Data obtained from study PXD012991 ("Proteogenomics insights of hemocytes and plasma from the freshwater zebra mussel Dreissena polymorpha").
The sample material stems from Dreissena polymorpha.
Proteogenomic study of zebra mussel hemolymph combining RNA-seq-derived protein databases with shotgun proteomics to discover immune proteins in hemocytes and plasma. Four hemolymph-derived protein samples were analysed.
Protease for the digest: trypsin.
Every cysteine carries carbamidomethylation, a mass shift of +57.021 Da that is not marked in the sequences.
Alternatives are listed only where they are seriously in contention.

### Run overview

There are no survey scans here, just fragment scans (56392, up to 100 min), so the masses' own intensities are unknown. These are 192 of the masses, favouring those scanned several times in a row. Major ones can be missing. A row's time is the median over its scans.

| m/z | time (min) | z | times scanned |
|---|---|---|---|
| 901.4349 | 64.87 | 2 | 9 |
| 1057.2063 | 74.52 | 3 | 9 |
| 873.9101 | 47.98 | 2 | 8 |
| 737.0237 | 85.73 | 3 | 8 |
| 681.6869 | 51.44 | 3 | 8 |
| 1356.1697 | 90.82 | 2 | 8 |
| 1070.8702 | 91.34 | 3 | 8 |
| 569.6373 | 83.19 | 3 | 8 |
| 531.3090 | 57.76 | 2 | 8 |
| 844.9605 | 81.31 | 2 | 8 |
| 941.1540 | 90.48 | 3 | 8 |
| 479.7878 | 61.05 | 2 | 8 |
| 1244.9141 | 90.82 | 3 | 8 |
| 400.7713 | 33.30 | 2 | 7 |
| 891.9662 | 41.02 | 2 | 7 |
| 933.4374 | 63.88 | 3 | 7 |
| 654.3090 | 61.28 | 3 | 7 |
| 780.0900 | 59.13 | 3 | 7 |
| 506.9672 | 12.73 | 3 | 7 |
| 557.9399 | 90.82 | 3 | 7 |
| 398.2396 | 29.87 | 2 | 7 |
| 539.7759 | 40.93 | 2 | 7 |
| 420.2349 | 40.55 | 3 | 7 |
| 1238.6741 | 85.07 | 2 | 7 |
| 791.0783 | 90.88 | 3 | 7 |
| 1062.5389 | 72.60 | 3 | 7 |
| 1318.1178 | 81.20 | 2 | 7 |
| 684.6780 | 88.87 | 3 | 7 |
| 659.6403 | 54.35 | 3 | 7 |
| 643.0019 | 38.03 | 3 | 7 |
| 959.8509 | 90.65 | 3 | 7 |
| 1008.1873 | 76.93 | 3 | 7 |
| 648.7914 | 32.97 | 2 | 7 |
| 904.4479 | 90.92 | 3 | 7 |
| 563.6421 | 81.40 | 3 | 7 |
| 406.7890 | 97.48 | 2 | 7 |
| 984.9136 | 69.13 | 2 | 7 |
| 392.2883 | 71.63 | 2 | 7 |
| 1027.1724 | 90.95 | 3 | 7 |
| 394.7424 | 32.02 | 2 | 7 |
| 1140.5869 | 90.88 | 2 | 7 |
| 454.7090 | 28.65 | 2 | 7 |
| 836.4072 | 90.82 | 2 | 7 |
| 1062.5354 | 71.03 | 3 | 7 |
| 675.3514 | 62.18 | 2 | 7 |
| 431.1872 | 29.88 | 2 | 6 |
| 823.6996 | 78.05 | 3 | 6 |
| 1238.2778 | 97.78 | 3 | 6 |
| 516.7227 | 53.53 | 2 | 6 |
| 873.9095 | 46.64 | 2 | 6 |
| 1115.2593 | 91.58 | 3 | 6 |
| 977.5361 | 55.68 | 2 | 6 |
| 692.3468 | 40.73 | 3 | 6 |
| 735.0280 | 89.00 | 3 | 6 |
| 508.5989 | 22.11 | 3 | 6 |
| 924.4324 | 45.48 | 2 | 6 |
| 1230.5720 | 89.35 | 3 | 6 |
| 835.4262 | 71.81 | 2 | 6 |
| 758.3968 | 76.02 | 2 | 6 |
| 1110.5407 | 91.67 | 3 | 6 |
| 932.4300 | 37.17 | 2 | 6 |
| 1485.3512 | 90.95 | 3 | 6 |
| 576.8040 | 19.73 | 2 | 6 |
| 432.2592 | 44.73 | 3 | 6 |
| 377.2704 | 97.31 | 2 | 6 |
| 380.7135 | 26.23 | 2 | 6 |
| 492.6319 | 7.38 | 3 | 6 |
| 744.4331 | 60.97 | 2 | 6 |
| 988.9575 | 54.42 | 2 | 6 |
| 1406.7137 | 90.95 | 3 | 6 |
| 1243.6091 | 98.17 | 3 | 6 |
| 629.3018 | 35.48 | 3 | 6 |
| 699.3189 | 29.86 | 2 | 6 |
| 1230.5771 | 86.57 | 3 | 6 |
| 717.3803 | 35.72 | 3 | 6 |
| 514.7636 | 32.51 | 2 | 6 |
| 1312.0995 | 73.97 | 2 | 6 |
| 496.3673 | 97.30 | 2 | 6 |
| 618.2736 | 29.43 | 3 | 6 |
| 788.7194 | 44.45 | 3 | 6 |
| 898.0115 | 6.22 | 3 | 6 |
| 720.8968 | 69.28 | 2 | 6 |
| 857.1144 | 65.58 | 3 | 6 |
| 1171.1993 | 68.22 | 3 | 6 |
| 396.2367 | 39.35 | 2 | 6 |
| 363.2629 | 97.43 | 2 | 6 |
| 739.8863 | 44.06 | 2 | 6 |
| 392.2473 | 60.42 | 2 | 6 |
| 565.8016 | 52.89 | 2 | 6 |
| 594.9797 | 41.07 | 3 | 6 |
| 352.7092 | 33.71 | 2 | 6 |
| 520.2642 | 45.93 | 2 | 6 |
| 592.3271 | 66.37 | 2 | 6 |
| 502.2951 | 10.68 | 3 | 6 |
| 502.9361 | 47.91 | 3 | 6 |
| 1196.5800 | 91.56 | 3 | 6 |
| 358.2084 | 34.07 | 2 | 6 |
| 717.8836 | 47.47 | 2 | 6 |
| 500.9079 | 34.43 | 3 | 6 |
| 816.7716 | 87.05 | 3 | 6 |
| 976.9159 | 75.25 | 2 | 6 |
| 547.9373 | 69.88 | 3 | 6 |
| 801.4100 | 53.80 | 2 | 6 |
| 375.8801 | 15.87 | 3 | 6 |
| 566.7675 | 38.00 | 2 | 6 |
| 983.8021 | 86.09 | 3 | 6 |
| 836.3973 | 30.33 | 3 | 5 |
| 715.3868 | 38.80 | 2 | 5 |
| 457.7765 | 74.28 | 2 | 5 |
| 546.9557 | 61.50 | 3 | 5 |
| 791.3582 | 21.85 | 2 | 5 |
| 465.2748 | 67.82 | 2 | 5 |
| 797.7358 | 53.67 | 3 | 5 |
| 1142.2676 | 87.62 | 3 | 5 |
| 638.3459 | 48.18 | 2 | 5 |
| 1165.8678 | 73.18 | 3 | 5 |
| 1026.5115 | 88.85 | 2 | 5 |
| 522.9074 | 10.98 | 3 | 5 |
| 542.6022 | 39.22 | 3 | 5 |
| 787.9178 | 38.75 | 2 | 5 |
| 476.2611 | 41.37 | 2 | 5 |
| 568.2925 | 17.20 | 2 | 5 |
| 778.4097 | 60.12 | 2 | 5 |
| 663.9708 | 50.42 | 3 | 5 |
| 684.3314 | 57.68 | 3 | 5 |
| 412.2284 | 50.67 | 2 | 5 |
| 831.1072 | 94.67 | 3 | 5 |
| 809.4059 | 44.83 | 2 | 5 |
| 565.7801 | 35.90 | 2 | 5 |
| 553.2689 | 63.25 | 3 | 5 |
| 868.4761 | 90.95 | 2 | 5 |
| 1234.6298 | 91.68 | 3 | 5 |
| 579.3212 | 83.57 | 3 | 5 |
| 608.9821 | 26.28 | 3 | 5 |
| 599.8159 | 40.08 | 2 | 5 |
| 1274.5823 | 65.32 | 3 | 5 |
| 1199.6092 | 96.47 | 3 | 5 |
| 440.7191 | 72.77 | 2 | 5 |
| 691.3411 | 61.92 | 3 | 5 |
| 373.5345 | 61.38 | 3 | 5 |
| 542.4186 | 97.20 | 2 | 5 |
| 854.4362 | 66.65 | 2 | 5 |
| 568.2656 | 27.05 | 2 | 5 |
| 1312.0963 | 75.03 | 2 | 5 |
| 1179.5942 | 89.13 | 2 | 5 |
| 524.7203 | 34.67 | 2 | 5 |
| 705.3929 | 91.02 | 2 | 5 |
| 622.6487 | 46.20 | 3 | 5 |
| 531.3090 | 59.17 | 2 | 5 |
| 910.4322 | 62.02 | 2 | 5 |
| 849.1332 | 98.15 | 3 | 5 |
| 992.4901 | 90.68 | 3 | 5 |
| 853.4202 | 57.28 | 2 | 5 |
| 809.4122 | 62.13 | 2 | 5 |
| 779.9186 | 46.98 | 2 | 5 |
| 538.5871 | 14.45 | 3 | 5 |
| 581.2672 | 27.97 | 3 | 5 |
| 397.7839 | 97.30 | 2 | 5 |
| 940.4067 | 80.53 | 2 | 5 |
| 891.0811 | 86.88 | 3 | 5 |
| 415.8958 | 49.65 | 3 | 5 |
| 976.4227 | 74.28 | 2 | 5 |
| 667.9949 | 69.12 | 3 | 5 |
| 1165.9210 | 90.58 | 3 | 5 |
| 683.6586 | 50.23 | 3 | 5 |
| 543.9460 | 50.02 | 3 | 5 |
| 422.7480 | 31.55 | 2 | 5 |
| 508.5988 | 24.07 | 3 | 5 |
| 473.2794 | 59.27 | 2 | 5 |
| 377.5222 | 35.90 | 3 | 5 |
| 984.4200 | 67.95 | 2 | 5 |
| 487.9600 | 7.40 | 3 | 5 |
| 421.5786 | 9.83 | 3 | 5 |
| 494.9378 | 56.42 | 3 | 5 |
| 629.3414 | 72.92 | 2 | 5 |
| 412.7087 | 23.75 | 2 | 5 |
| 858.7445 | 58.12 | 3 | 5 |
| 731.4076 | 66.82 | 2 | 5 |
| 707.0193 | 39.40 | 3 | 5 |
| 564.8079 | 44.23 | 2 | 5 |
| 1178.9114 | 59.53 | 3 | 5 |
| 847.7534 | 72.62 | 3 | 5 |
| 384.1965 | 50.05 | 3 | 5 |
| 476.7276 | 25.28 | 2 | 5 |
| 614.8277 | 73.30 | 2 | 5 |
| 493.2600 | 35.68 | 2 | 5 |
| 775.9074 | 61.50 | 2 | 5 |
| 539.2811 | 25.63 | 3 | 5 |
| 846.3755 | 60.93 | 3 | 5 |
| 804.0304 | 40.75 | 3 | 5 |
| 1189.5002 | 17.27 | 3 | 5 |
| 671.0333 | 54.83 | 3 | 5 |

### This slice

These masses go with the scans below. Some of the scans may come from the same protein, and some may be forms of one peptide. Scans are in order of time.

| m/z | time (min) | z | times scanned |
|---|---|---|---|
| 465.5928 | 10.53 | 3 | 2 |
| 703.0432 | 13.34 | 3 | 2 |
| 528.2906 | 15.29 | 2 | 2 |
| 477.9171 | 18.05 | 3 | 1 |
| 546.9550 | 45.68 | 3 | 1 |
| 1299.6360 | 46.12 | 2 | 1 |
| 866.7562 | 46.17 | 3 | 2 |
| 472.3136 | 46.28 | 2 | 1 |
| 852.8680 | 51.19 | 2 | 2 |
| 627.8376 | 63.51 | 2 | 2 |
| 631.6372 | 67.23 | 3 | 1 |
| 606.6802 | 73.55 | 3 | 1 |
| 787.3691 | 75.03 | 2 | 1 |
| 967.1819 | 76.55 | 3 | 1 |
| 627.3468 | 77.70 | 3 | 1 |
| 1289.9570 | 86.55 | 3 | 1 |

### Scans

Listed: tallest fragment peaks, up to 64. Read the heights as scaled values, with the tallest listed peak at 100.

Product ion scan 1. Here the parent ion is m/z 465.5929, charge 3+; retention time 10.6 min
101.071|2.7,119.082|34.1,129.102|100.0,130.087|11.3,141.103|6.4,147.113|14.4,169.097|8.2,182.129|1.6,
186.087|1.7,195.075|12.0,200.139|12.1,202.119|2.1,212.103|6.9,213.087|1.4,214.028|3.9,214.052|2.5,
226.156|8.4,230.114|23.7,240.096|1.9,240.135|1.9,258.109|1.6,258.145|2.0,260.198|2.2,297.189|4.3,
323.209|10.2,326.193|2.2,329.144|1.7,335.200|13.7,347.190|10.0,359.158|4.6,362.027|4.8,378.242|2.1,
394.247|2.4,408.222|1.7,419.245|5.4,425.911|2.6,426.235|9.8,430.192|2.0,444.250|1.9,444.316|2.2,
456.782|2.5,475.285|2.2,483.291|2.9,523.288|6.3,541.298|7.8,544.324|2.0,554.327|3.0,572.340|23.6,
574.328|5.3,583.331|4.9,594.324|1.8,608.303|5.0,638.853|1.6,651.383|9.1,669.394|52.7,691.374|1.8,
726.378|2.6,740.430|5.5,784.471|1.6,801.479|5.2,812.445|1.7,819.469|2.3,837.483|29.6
Proposed peptides:
1. TQEAKPAPPKAEK, 99%
From: Microtubule-associated protein futsch (DPMN_103399, A0A9D4H9P8)
Assignments:
101.07  immonium Q
129.10  y1-18
130.09  y1-17
141.10  int. PA-28
147.11  y1
169.10  int. PA
200.14  int. AK
202.12  a2
212.10  b2-18
213.09  b2-17
226.16  int. KP
230.11  b2
240.10  int. QE-18
258.11  int. QE
258.15  y2-18
323.21  int. PPK
326.19  y6-18^2
329.14  int. QEA
335.20  y6^2
347.19  y3
359.16  b3
394.25  int. KPAP
419.25  y8^2
426.24  int. EAKP
430.19  b4
475.29  y4
483.29  y9^2
523.29  int. PPKAE
554.33  y5-18
572.34  y5
574.33  y11-18^2
583.33  y11^2
638.85  y12-17^2
651.38  y6-18
669.39  y6
726.38  b7
740.43  y7
819.47  y8-18
837.48  y8

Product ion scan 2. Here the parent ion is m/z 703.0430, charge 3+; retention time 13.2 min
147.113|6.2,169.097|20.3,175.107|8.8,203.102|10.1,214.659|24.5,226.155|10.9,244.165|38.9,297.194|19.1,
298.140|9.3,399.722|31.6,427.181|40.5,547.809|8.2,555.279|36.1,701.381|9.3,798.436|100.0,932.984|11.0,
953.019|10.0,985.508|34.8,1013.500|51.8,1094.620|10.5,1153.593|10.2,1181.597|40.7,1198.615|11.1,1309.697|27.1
Proposed peptides:
1. TTSNPRPTSAPAKPAEEKPK, 90%
From: Microtubule-associated protein futsch (DPMN_103399, A0A9D4H9P8)
Assignments:
147.11  y1
169.10  int. AP
175.11  a2
203.10  b2
226.16  y2-18
244.17  y2
297.19  int. PAK
298.14  int. PAE
399.72  y7^2
427.18  int. PAEE
547.81  y10^2
555.28  int. PAEEK
701.38  y6
798.44  y7
953.02  y18^2
985.51  a10
1013.50  b10
1094.62  y10
1153.59  a12
1181.60  b12
1309.70  b13

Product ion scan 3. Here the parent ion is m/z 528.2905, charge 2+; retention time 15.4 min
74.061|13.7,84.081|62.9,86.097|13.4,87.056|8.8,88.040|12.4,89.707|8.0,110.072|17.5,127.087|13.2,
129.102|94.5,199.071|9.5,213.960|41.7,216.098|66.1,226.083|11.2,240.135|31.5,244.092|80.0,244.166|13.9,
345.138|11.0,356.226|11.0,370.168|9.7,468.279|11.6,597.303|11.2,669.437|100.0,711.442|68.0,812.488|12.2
Proposed peptides:
1. NETPIEKPK, 90%
From: Microtubule-associated protein futsch (DPMN_103399, A0A9D4H9P8)
Assignments:
74.06  immonium T
84.08  immonium K-17
86.10  immonium L/I
87.06  a1
129.10  y1-18
216.10  a2
226.08  b2-18
244.09  b2
244.17  y2
345.14  b3
356.23  y6^2
468.28  int. PIEK
711.44  y6
812.49  y7

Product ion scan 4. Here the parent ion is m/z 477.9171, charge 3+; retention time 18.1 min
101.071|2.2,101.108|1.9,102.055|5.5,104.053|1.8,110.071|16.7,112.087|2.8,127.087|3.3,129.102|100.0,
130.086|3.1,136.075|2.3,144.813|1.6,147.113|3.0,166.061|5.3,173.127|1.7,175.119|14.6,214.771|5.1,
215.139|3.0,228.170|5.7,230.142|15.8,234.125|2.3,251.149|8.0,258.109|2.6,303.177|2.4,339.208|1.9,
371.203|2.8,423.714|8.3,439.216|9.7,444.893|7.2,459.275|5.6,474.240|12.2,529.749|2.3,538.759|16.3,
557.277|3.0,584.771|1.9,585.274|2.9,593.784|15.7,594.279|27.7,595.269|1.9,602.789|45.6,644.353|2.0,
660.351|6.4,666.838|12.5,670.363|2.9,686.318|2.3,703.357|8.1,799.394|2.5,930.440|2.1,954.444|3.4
Proposed peptides:
1. VKQEMELDRQR, 99%
From: RRM domain-containing protein (DPMN_046168, A0A9D4D5G6)
Assignments:
101.07  immonium Q
101.11  immonium K
102.06  immonium E
104.05  immonium M
112.09  immonium R-17
175.12  y1
228.17  b2
230.14  y3^2
258.11  int. QE
303.18  y2
444.89  y10^3
459.28  y3
474.24  y7^2
529.75  y8-18^2
538.76  y8^2
557.28  y4-17
593.78  y9-18^2
594.28  y9-17^2
602.79  y9^2
666.84  y10^2
670.36  y5-17
799.39  y6-17
930.44  y7-17

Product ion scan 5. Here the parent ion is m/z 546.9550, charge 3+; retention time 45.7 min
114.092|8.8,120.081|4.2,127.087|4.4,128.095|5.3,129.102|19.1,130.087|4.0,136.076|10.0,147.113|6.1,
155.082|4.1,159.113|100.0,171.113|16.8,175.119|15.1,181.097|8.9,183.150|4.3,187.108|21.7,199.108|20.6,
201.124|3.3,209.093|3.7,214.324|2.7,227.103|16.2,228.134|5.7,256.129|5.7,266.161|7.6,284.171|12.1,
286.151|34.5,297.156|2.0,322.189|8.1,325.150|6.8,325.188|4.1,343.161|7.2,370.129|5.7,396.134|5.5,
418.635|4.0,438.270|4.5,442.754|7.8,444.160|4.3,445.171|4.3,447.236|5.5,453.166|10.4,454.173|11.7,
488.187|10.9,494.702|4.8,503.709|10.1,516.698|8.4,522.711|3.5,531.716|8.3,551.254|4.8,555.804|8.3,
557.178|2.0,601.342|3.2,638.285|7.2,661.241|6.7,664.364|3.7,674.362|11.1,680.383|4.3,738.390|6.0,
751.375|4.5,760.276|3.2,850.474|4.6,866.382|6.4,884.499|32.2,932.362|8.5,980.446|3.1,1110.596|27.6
Proposed peptides:
1. SVSGPTPEPINLYHK, 99%
From: Microtubule-associated protein futsch (DPMN_103399, A0A9D4H9P8)
Assignments:
127.09  int. GP-28
129.10  y1-18
130.09  y1-17
136.08  immonium Y
147.11  y1
155.08  int. GP
159.11  a2
171.11  int. PT-28
181.10  int. PT-18
187.11  b2
199.11  int. PT
209.09  int. PE-18
227.10  int. PE
228.13  int. IN
256.13  b3-18
266.16  y2-18
284.17  y2
325.19  int. PIN
343.16  int. SGPT
438.27  int. PINL
442.75  y7^2
447.24  y3
555.80  y9^2
664.36  int. PEPINL
674.36  y5
738.39  int. PINLYH
884.50  y7
1110.60  y9

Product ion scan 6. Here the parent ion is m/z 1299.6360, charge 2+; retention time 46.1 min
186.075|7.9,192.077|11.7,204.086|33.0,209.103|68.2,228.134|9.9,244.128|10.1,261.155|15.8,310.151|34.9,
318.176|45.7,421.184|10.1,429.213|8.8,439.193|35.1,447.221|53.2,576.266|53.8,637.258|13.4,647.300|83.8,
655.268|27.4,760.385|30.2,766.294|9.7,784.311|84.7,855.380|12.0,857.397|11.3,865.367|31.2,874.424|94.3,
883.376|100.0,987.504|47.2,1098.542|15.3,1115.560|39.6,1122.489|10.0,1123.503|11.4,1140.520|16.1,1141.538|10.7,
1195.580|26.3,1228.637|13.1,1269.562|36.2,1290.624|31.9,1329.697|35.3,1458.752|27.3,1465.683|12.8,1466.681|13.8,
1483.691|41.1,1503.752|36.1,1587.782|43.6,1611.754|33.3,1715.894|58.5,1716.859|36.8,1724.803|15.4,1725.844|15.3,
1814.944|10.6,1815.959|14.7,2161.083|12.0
Proposed peptides:
1. AHTESEEVKEETLQINLAEEGNK, 99%
From: Microtubule-associated protein futsch (DPMN_103399, A0A9D4H9P8)
Assignments:
209.10  b2
228.13  int. IN
244.13  y2-17
261.16  y2
310.15  b3
318.18  y3
421.18  b4-18
429.21  y4-18
439.19  b4
447.22  y4
576.27  y5
637.26  b6-18
647.30  y6
655.27  b6
760.39  y7
766.29  b7-18
784.31  b7
855.38  a8
857.40  y8-17
865.37  b8-18
874.42  y8
883.38  b8
987.50  y9
1098.54  y10-17
1115.56  y10
1123.50  b10-17
1140.52  b10
1195.58  y21^2
1228.64  y11
1269.56  b11
1290.62  precursor-18^2
1329.70  y12
1458.75  y13
1465.68  b13-18
1466.68  b13-17
1483.69  b13
1587.78  y14
1611.75  b14
1715.89  y15
1814.94  y16
1815.96  y16 13C

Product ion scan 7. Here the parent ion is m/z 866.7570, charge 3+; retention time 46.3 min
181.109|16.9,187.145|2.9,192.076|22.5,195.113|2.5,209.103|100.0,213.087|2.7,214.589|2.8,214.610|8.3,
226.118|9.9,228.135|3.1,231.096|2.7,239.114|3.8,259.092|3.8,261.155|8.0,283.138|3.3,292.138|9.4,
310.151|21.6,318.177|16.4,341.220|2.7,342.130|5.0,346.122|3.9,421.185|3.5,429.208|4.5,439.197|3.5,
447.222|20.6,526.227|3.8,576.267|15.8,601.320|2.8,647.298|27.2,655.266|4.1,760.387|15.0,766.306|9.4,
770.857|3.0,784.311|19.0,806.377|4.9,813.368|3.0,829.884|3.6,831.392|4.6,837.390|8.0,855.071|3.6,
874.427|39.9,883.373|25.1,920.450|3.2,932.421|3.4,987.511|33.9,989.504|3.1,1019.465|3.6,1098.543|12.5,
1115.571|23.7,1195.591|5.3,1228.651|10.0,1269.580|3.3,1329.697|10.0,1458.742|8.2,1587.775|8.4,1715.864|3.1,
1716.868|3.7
The same neutral mass as scan 6, at another charge and at about the same time. Recurring here: that scan's y9, y10, y11, y12, y13, y14, y15 and y21^2.
Proposed peptides:
1. AHTESEEVKEETLQINLAEEGNK, 99%
From: Microtubule-associated protein futsch (DPMN_103399, A0A9D4H9P8)
Assignments:
181.11  a2
209.10  b2
213.09  int. TE-18
228.14  int. IN
231.10  int. TE
239.11  int. HT
259.09  int. EE
261.16  y2
292.14  b3-18
310.15  b3
318.18  y3
341.22  int. INL
346.12  int. ESE
421.19  b4-18
429.21  y4-18
439.20  b4
447.22  y4
526.23  b5
576.27  y5
647.30  y6
655.27  b6
760.39  y7
766.31  b7-18
784.31  b7
806.38  b14^2
874.43  y8
883.37  b8
987.51  y9
1098.54  y10-17
1115.57  y10
1195.59  y21^2
1228.65  y11
1269.58  b11
1329.70  y12
1458.74  y13
1587.78  y14
1715.86  y15
1716.87  y15 13C

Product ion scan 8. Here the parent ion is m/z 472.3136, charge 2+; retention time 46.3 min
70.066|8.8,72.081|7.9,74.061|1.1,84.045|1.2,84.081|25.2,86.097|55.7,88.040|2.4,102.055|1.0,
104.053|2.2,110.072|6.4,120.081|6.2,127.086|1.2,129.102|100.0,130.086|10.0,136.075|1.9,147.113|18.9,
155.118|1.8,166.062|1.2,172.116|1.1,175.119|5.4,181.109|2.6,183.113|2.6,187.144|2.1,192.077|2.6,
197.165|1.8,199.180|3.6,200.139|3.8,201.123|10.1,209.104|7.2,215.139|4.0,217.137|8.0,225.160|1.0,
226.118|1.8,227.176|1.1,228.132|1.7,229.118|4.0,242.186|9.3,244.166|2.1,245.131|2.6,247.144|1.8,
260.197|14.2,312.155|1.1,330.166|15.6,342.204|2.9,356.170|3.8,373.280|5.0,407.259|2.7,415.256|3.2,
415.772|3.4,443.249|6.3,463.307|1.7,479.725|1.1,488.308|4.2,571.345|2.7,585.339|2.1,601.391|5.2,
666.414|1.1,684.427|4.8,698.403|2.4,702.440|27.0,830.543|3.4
Proposed peptides:
1. LKTLDILK, 99%
From: Microtubule-associated protein futsch (DPMN_103399, A0A9D4H9P8)
Assignments:
74.06  immonium T
84.08  immonium K-17
86.10  immonium L/I
88.04  immonium D
129.10  y1-18
130.09  y1-17
147.11  y1
225.16  b2-17
242.19  b2
260.20  y2
312.16  int. TLD-18
330.17  int. TLD
342.20  int. LDI
373.28  y3
407.26  y7-17^2
415.77  y7^2
443.25  int. TLDI
463.31  precursor-18^2
488.31  y4
571.35  b5
601.39  y5
666.41  b6-18
684.43  b6
702.44  y6

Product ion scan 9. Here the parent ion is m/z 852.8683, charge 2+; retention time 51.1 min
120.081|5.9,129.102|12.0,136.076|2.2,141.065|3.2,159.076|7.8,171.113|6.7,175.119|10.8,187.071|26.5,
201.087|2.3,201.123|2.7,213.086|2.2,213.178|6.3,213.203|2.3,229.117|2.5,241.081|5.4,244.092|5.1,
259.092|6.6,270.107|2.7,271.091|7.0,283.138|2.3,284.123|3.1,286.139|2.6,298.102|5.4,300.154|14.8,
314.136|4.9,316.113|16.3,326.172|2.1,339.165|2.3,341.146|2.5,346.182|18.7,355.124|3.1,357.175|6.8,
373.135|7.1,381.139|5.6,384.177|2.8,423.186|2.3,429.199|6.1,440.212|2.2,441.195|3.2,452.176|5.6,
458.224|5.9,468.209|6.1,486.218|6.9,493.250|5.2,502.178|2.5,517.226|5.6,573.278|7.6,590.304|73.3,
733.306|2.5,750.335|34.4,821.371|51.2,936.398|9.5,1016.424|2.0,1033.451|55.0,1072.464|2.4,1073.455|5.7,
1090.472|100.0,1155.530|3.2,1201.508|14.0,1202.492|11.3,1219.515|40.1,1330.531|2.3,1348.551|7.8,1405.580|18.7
Proposed peptides:
1. ADLGEEGPDACPFGNR, 99%
From: Microtubule-associated protein futsch (DPMN_103399, A0A9D4H9P8)
Assignments:
120.08  immonium F
159.08  a2
171.11  int. LG
175.12  y1
187.07  b2
201.12  int. DL-28
213.09  int. PD
229.12  int. DL
241.08  int. EE-18
259.09  int. EE
270.11  int. GPD
284.12  int. EGP
286.14  int. DLG
298.10  int. GEE-18
300.15  b3
316.11  int. GEE
339.17  b4-18
341.15  int. GPDA
346.18  y3
357.18  b4
373.14  int. GEEG
429.20  int. LGEE
458.22  a5
468.21  b5-18
486.22  b5
493.25  y4
517.23  y9^2
573.28  y5-17
590.30  y5
733.31  y6-17
750.34  y6
821.37  y7
936.40  y8
1016.42  y9-17
1033.45  y9
1072.46  y10-18
1073.46  y10-17
1090.47  y10
1201.51  y11-18
1202.49  y11-17
1219.52  y11
1348.55  y12
1405.58  y13

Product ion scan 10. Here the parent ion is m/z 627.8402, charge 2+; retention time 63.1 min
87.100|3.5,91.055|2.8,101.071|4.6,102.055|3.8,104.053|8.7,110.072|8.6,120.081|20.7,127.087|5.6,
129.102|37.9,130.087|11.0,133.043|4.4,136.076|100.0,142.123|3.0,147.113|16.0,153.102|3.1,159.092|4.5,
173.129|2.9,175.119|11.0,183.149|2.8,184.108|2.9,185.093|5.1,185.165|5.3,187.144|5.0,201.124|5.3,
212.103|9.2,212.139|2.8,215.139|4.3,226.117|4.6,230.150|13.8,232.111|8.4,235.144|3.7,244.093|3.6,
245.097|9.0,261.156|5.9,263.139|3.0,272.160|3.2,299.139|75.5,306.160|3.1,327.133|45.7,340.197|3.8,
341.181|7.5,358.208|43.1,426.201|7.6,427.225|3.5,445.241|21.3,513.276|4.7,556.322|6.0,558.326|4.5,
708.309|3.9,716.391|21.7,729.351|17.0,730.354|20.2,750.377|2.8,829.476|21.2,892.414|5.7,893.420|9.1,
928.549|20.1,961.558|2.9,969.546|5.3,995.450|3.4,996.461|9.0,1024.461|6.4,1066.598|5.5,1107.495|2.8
Proposed peptides:
1. YYVLSALSPNK, 99%
From: Microtubule-associated protein futsch (DPMN_103399, A0A9D4H9P8)
Assignments:
129.10  y1-18
130.09  y1-17
136.08  immonium Y
147.11  y1
173.13  int. LS-28
184.11  int. PN-28
185.09  int. SP
201.12  int. LS
212.10  int. PN
235.14  int. YV-28
261.16  y2
263.14  int. YV
272.16  int. LSA
299.14  a2
327.13  b2
340.20  y3-18
341.18  y3-17
358.21  y3
426.20  b3
427.23  y4-18
445.24  y4
558.33  y5
716.39  y7
829.48  y8
928.55  y9

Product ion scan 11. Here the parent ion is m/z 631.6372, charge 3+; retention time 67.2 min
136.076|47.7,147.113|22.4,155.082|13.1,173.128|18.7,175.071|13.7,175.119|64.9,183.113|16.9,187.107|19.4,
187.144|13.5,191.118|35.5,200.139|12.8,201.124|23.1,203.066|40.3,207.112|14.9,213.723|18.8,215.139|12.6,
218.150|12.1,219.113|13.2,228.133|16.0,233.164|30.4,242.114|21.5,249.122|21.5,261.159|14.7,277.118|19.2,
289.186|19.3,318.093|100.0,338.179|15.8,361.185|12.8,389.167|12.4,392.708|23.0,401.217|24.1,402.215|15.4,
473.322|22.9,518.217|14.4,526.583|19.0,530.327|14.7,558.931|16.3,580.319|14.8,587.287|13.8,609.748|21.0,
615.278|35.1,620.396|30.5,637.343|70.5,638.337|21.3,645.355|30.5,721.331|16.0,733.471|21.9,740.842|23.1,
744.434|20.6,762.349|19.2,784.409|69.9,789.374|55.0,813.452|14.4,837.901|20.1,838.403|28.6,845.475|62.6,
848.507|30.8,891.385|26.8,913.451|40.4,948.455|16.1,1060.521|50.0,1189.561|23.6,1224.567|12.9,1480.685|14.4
Proposed peptides:
1. FAPPGSFEFEFGNKYR, 99%
From: RRM domain-containing protein (DPMN_046168, A0A9D4D5G6)
Assignments:
136.08  immonium Y
175.12  y1
191.12  a2
219.11  b2
242.11  int. PGS
338.18  y2
392.71  y6^2
526.58  y13^3
558.93  y14^3
580.32  y4
615.28  int. PPGSFE
637.34  y5
740.84  y12^2
784.41  y6
789.37  y13^2
837.90  y14^2
838.40  y14^2 13C
913.45  y7
1060.52  y8
1189.56  y9
1480.69  y12

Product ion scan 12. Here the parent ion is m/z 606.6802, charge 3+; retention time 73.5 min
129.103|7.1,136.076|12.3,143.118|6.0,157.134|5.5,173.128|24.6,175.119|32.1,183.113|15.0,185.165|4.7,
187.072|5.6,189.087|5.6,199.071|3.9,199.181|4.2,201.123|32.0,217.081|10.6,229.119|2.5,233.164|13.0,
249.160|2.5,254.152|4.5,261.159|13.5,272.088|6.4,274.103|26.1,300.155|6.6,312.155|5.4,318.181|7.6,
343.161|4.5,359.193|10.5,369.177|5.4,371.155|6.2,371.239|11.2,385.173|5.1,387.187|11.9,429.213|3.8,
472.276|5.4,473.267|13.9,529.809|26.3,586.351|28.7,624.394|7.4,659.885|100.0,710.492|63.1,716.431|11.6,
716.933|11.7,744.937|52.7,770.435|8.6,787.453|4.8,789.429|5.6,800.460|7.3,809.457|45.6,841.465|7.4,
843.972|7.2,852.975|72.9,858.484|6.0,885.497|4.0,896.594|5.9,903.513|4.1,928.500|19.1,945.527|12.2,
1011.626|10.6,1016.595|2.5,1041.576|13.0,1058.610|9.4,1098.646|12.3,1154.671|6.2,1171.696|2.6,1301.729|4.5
Proposed peptides:
1. ISEGIFLLSAYPRPVR, 99%
From: RRM domain-containing protein (DPMN_046168, A0A9D4D5G6)
Assignments:
136.08  immonium Y
173.13  a2
175.12  y1
183.11  b2-18
187.07  int. EG
189.09  int. SE-28
199.07  int. SE-18
201.12  b2
217.08  int. SE
233.16  int. IF-28
261.16  int. IF
274.10  int. SEG
300.16  int. EGI
312.16  b3-18
318.18  int. GIF
359.19  a4
369.18  b4-18
371.24  y3
387.19  b4
473.27  y8^2
529.81  y9^2
586.35  y10^2
624.39  y5
659.89  y11^2
716.43  y12^2
716.93  y12^2 13C
744.94  y13^2
770.44  y6-17
787.45  y6
800.46  y14-18^2
809.46  y14^2
841.47  y7-17
843.97  y15-18^2
852.98  y15^2
928.50  y8-17
945.53  y8
1041.58  y9-17
1058.61  y9
1154.67  y10-17
1171.70  y10
1301.73  y11-17

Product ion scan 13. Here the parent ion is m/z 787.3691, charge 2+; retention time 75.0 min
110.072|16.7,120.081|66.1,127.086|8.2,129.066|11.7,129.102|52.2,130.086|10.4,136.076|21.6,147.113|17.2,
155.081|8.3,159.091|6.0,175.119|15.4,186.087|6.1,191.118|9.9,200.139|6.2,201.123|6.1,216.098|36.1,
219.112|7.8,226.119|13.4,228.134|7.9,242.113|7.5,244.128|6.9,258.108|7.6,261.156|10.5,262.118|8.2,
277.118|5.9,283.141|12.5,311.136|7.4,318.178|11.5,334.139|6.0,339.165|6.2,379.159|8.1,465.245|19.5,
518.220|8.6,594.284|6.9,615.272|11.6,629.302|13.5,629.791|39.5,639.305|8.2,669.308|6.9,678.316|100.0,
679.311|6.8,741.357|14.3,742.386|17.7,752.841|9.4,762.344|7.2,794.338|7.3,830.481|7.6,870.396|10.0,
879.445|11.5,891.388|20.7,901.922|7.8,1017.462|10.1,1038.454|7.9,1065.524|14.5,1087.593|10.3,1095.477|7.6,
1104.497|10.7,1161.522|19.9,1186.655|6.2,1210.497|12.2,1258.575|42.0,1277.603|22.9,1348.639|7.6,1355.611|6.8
Compared with scan 11, this peptide measures about 319.17 Da lighter. Shared peaks include that scan's b2. Moved by the same mass: scan 11's y4 to 261.16 (y2 here), y5 to 318.18 (y3 here), y6 to 465.25 (y4 here), y7 to 594.28 (y5 here), y8 to 741.36 (y6 here).
Proposed peptides:
1. FAPPGSFEFEFGNK, 99%
From: RRM domain-containing protein (DPMN_046168, A0A9D4D5G6)
Assignments:
120.08  immonium F
127.09  int. PG-28
129.10  y1-18
130.09  y1-17
147.11  y1
155.08  int. PG
191.12  a2
219.11  b2
242.11  int. PGS
244.13  y2-17
261.16  y2
277.12  int. FE
318.18  y3
334.14  int. EFG
339.17  int. PPGS
465.25  y4
518.22  int. PGSFE
594.28  y5
629.79  y11^2
669.31  y12-18^2
678.32  y12^2
741.36  y6
870.40  y7
1017.46  y8
1104.50  y9
1161.52  y10
1258.58  y11
1355.61  y12

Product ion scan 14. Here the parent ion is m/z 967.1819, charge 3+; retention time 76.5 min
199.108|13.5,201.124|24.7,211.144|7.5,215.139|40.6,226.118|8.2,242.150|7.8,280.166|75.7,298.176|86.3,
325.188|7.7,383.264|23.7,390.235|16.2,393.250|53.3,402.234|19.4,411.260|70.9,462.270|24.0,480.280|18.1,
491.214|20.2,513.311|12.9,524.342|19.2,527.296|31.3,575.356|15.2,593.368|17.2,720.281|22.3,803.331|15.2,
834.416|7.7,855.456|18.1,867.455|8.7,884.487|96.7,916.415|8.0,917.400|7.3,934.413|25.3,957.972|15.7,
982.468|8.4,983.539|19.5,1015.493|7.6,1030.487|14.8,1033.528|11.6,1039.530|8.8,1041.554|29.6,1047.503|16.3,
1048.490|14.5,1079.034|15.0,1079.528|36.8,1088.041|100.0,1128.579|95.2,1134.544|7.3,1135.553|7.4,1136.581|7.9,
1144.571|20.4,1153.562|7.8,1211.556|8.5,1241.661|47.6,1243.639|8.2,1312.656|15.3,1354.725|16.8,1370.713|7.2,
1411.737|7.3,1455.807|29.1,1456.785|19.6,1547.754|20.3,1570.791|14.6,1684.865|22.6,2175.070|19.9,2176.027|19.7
Proposed peptides:
1. SLPVTIIPTYENDTLISWNTLHKDK as its M+1 isotope, 99%
From: Microtubule-associated protein futsch (DPMN_103399, A0A9D4H9P8)
Assignments:
199.11  int. PT
201.12  b2
211.14  int. LP
215.14  int. TI
280.17  b3-18
298.18  b3
390.24  y3
411.26  int. LPVT
480.28  b5-18
491.21  int. PTYE
524.34  int. PVTII
527.30  y4
593.37  b6-18
720.28  int. PTYEND
834.42  y14-17^2
855.46  y7
1039.53  y17^2
1041.55  y8
1079.03  y18-18^2
1079.53  y18-17^2
1088.04  y18^2
1128.58  y9
1144.57  y19^2
1241.66  y10
1354.73  y11
1455.81  y12
1684.87  y14
2175.07  y18

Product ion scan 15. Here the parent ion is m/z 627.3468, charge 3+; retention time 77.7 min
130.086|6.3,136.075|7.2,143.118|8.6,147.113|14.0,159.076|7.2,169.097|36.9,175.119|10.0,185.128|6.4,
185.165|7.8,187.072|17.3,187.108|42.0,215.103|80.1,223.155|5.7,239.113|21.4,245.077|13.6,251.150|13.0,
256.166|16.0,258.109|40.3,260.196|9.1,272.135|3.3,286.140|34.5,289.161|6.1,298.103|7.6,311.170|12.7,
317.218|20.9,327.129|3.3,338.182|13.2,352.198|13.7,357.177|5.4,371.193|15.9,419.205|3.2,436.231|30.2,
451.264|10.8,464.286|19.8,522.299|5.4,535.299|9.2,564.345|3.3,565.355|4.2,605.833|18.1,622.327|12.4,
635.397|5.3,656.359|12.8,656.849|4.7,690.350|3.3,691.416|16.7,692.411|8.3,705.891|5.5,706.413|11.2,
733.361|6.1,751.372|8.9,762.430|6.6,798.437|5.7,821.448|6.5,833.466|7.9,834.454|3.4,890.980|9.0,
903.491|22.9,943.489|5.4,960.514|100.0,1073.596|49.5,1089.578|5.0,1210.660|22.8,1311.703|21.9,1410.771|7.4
Proposed peptides:
1. VDAALVTHLGPDNLFGLK, 99%
From: Microtubule-associated protein futsch (DPMN_103399, A0A9D4H9P8)
Assignments:
130.09  y1-17
147.11  y1
159.08  int. DA-28
185.13  int. AL
187.07  int. DA
187.11  a2
215.10  b2
223.16  int. HL-28
239.11  int. TH
251.15  int. HL
256.17  int. AAL
258.11  int. DAA
260.20  y2
286.14  b3
317.22  y3
327.13  int. PDN
338.18  int. VTH
352.20  int. THL
357.18  b4
371.19  int. DAAL
451.26  int. LVTH
464.29  y4
605.83  y11^2
656.36  y12^2
691.42  y6
705.89  y13^2
762.43  y14^2
833.47  y16^2
890.98  y17^2
903.49  y8
943.49  y9-17
960.51  y9
1073.60  y10
1210.66  y11
1311.70  y12
1410.77  y13

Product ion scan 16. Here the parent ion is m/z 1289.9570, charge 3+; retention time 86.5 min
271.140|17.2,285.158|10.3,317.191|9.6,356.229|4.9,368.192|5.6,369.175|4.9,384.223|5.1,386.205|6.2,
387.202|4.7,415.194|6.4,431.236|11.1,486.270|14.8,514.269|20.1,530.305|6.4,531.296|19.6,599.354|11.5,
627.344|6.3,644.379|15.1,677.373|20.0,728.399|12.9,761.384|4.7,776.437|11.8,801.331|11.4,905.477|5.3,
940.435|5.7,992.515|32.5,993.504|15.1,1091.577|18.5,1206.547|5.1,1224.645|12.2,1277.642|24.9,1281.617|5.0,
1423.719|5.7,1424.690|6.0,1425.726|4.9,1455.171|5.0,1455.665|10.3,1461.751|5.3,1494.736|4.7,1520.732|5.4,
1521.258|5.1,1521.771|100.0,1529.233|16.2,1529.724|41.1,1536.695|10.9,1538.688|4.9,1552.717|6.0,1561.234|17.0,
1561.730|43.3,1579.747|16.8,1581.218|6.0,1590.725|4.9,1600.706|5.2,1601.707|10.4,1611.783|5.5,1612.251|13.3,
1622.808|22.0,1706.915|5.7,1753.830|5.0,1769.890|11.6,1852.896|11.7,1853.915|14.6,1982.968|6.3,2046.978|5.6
Proposed peptides:
1. LFVGNITPDTTEEQ(deam)FKEM(ox)FTPFGEVSEVFVNAAR as its M+1 isotope, 60%
2. LFVGNITPDTTEEQFKEM(ox)FTPFGEVSEVFVNAAR as its M+2 isotope, 30%
The extra dalton could be deamidation or an isotope peak.
From: RRM domain-containing protein (DPMN_046168, A0A9D4D5G6)
Assignments, assuming the first:
271.14  int. VGN
285.16  int. GNI
317.19  y3
384.22  int. VGNI
386.21  int. GNIT
431.24  y4
514.27  b5-17
530.31  y5
531.30  b5
627.34  b6-17
644.38  b6
677.37  y6
728.40  b7-17
761.38  y14^2
776.44  y7
905.48  y8
992.52  y9
1091.58  y10
1277.64  y12
1281.62  y22-17^2
1424.69  y13
1455.67  y25^2
1521.77  y14
1529.72  b14-17
1552.72  y27-18^2
1561.73  y27^2
1612.25  y28^2
1622.81  y15
1769.89  y16

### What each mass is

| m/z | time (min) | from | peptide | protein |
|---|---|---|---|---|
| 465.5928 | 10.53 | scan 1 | TQEAKPAPPKAEK | Microtubule-associated protein futsch (A0A9D4H9P8) |
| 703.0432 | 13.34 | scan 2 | TTSNPRPTSAPAKPAEEKPK | Microtubule-associated protein futsch (A0A9D4H9P8) |
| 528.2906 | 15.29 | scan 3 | NETPIEKPK | Microtubule-associated protein futsch (A0A9D4H9P8) |
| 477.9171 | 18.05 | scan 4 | VKQEMELDRQR | RRM domain-containing protein (A0A9D4D5G6) |
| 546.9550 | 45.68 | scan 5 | SVSGPTPEPINLYHK | Microtubule-associated protein futsch (A0A9D4H9P8) |
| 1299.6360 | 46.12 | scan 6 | AHTESEEVKEETLQINLAEEGNK | Microtubule-associated protein futsch (A0A9D4H9P8) |
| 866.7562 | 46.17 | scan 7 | AHTESEEVKEETLQINLAEEGNK | Microtubule-associated protein futsch (A0A9D4H9P8) |
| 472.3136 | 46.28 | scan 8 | LKTLDILK | Microtubule-associated protein futsch (A0A9D4H9P8) |
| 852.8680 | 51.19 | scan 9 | ADLGEEGPDACPFGNR | Microtubule-associated protein futsch (A0A9D4H9P8) |
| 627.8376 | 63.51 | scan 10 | YYVLSALSPNK | Microtubule-associated protein futsch (A0A9D4H9P8) |
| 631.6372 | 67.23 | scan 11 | FAPPGSFEFEFGNKYR | RRM domain-containing protein (A0A9D4D5G6) |
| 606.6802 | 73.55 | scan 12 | ISEGIFLLSAYPRPVR | RRM domain-containing protein (A0A9D4D5G6) |
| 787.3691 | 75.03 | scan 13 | FAPPGSFEFEFGNK | RRM domain-containing protein (A0A9D4D5G6) |
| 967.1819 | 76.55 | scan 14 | SLPVTIIPTYENDTLISWNTLHKDK as its M+1 isotope | Microtubule-associated protein futsch (A0A9D4H9P8) |
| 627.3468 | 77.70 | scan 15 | VDAALVTHLGPDNLFGLK | Microtubule-associated protein futsch (A0A9D4H9P8) |
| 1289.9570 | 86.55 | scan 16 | LFVGNITPDTTEEQ(deam)FKEM(ox)FTPFGEVSEVFVNAAR as its M+1 isotope (uncertain) | RRM domain-containing protein (A0A9D4D5G6) |

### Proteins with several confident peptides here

- Scans 1, 2, 3, 5, 6, 7, 8, 9, 10, 14 and 15: 10 peptides of Microtubule-associated protein futsch (DPMN_103399, A0A9D4H9P8). These scans cover residues 24-39, 248-265, 293-315, 333-347, 431-438, 476-484, 526-538, 1464-1483, 1547-1557 and 1574-1598 of its 1631 residues.
- Scans 4, 11, 12, 13 and 16: 5 peptides of RRM domain-containing protein (DPMN_046168, A0A9D4D5G6). These scans cover residues 123-156, 255-270, 304-319 and 332-342 of its 547 residues.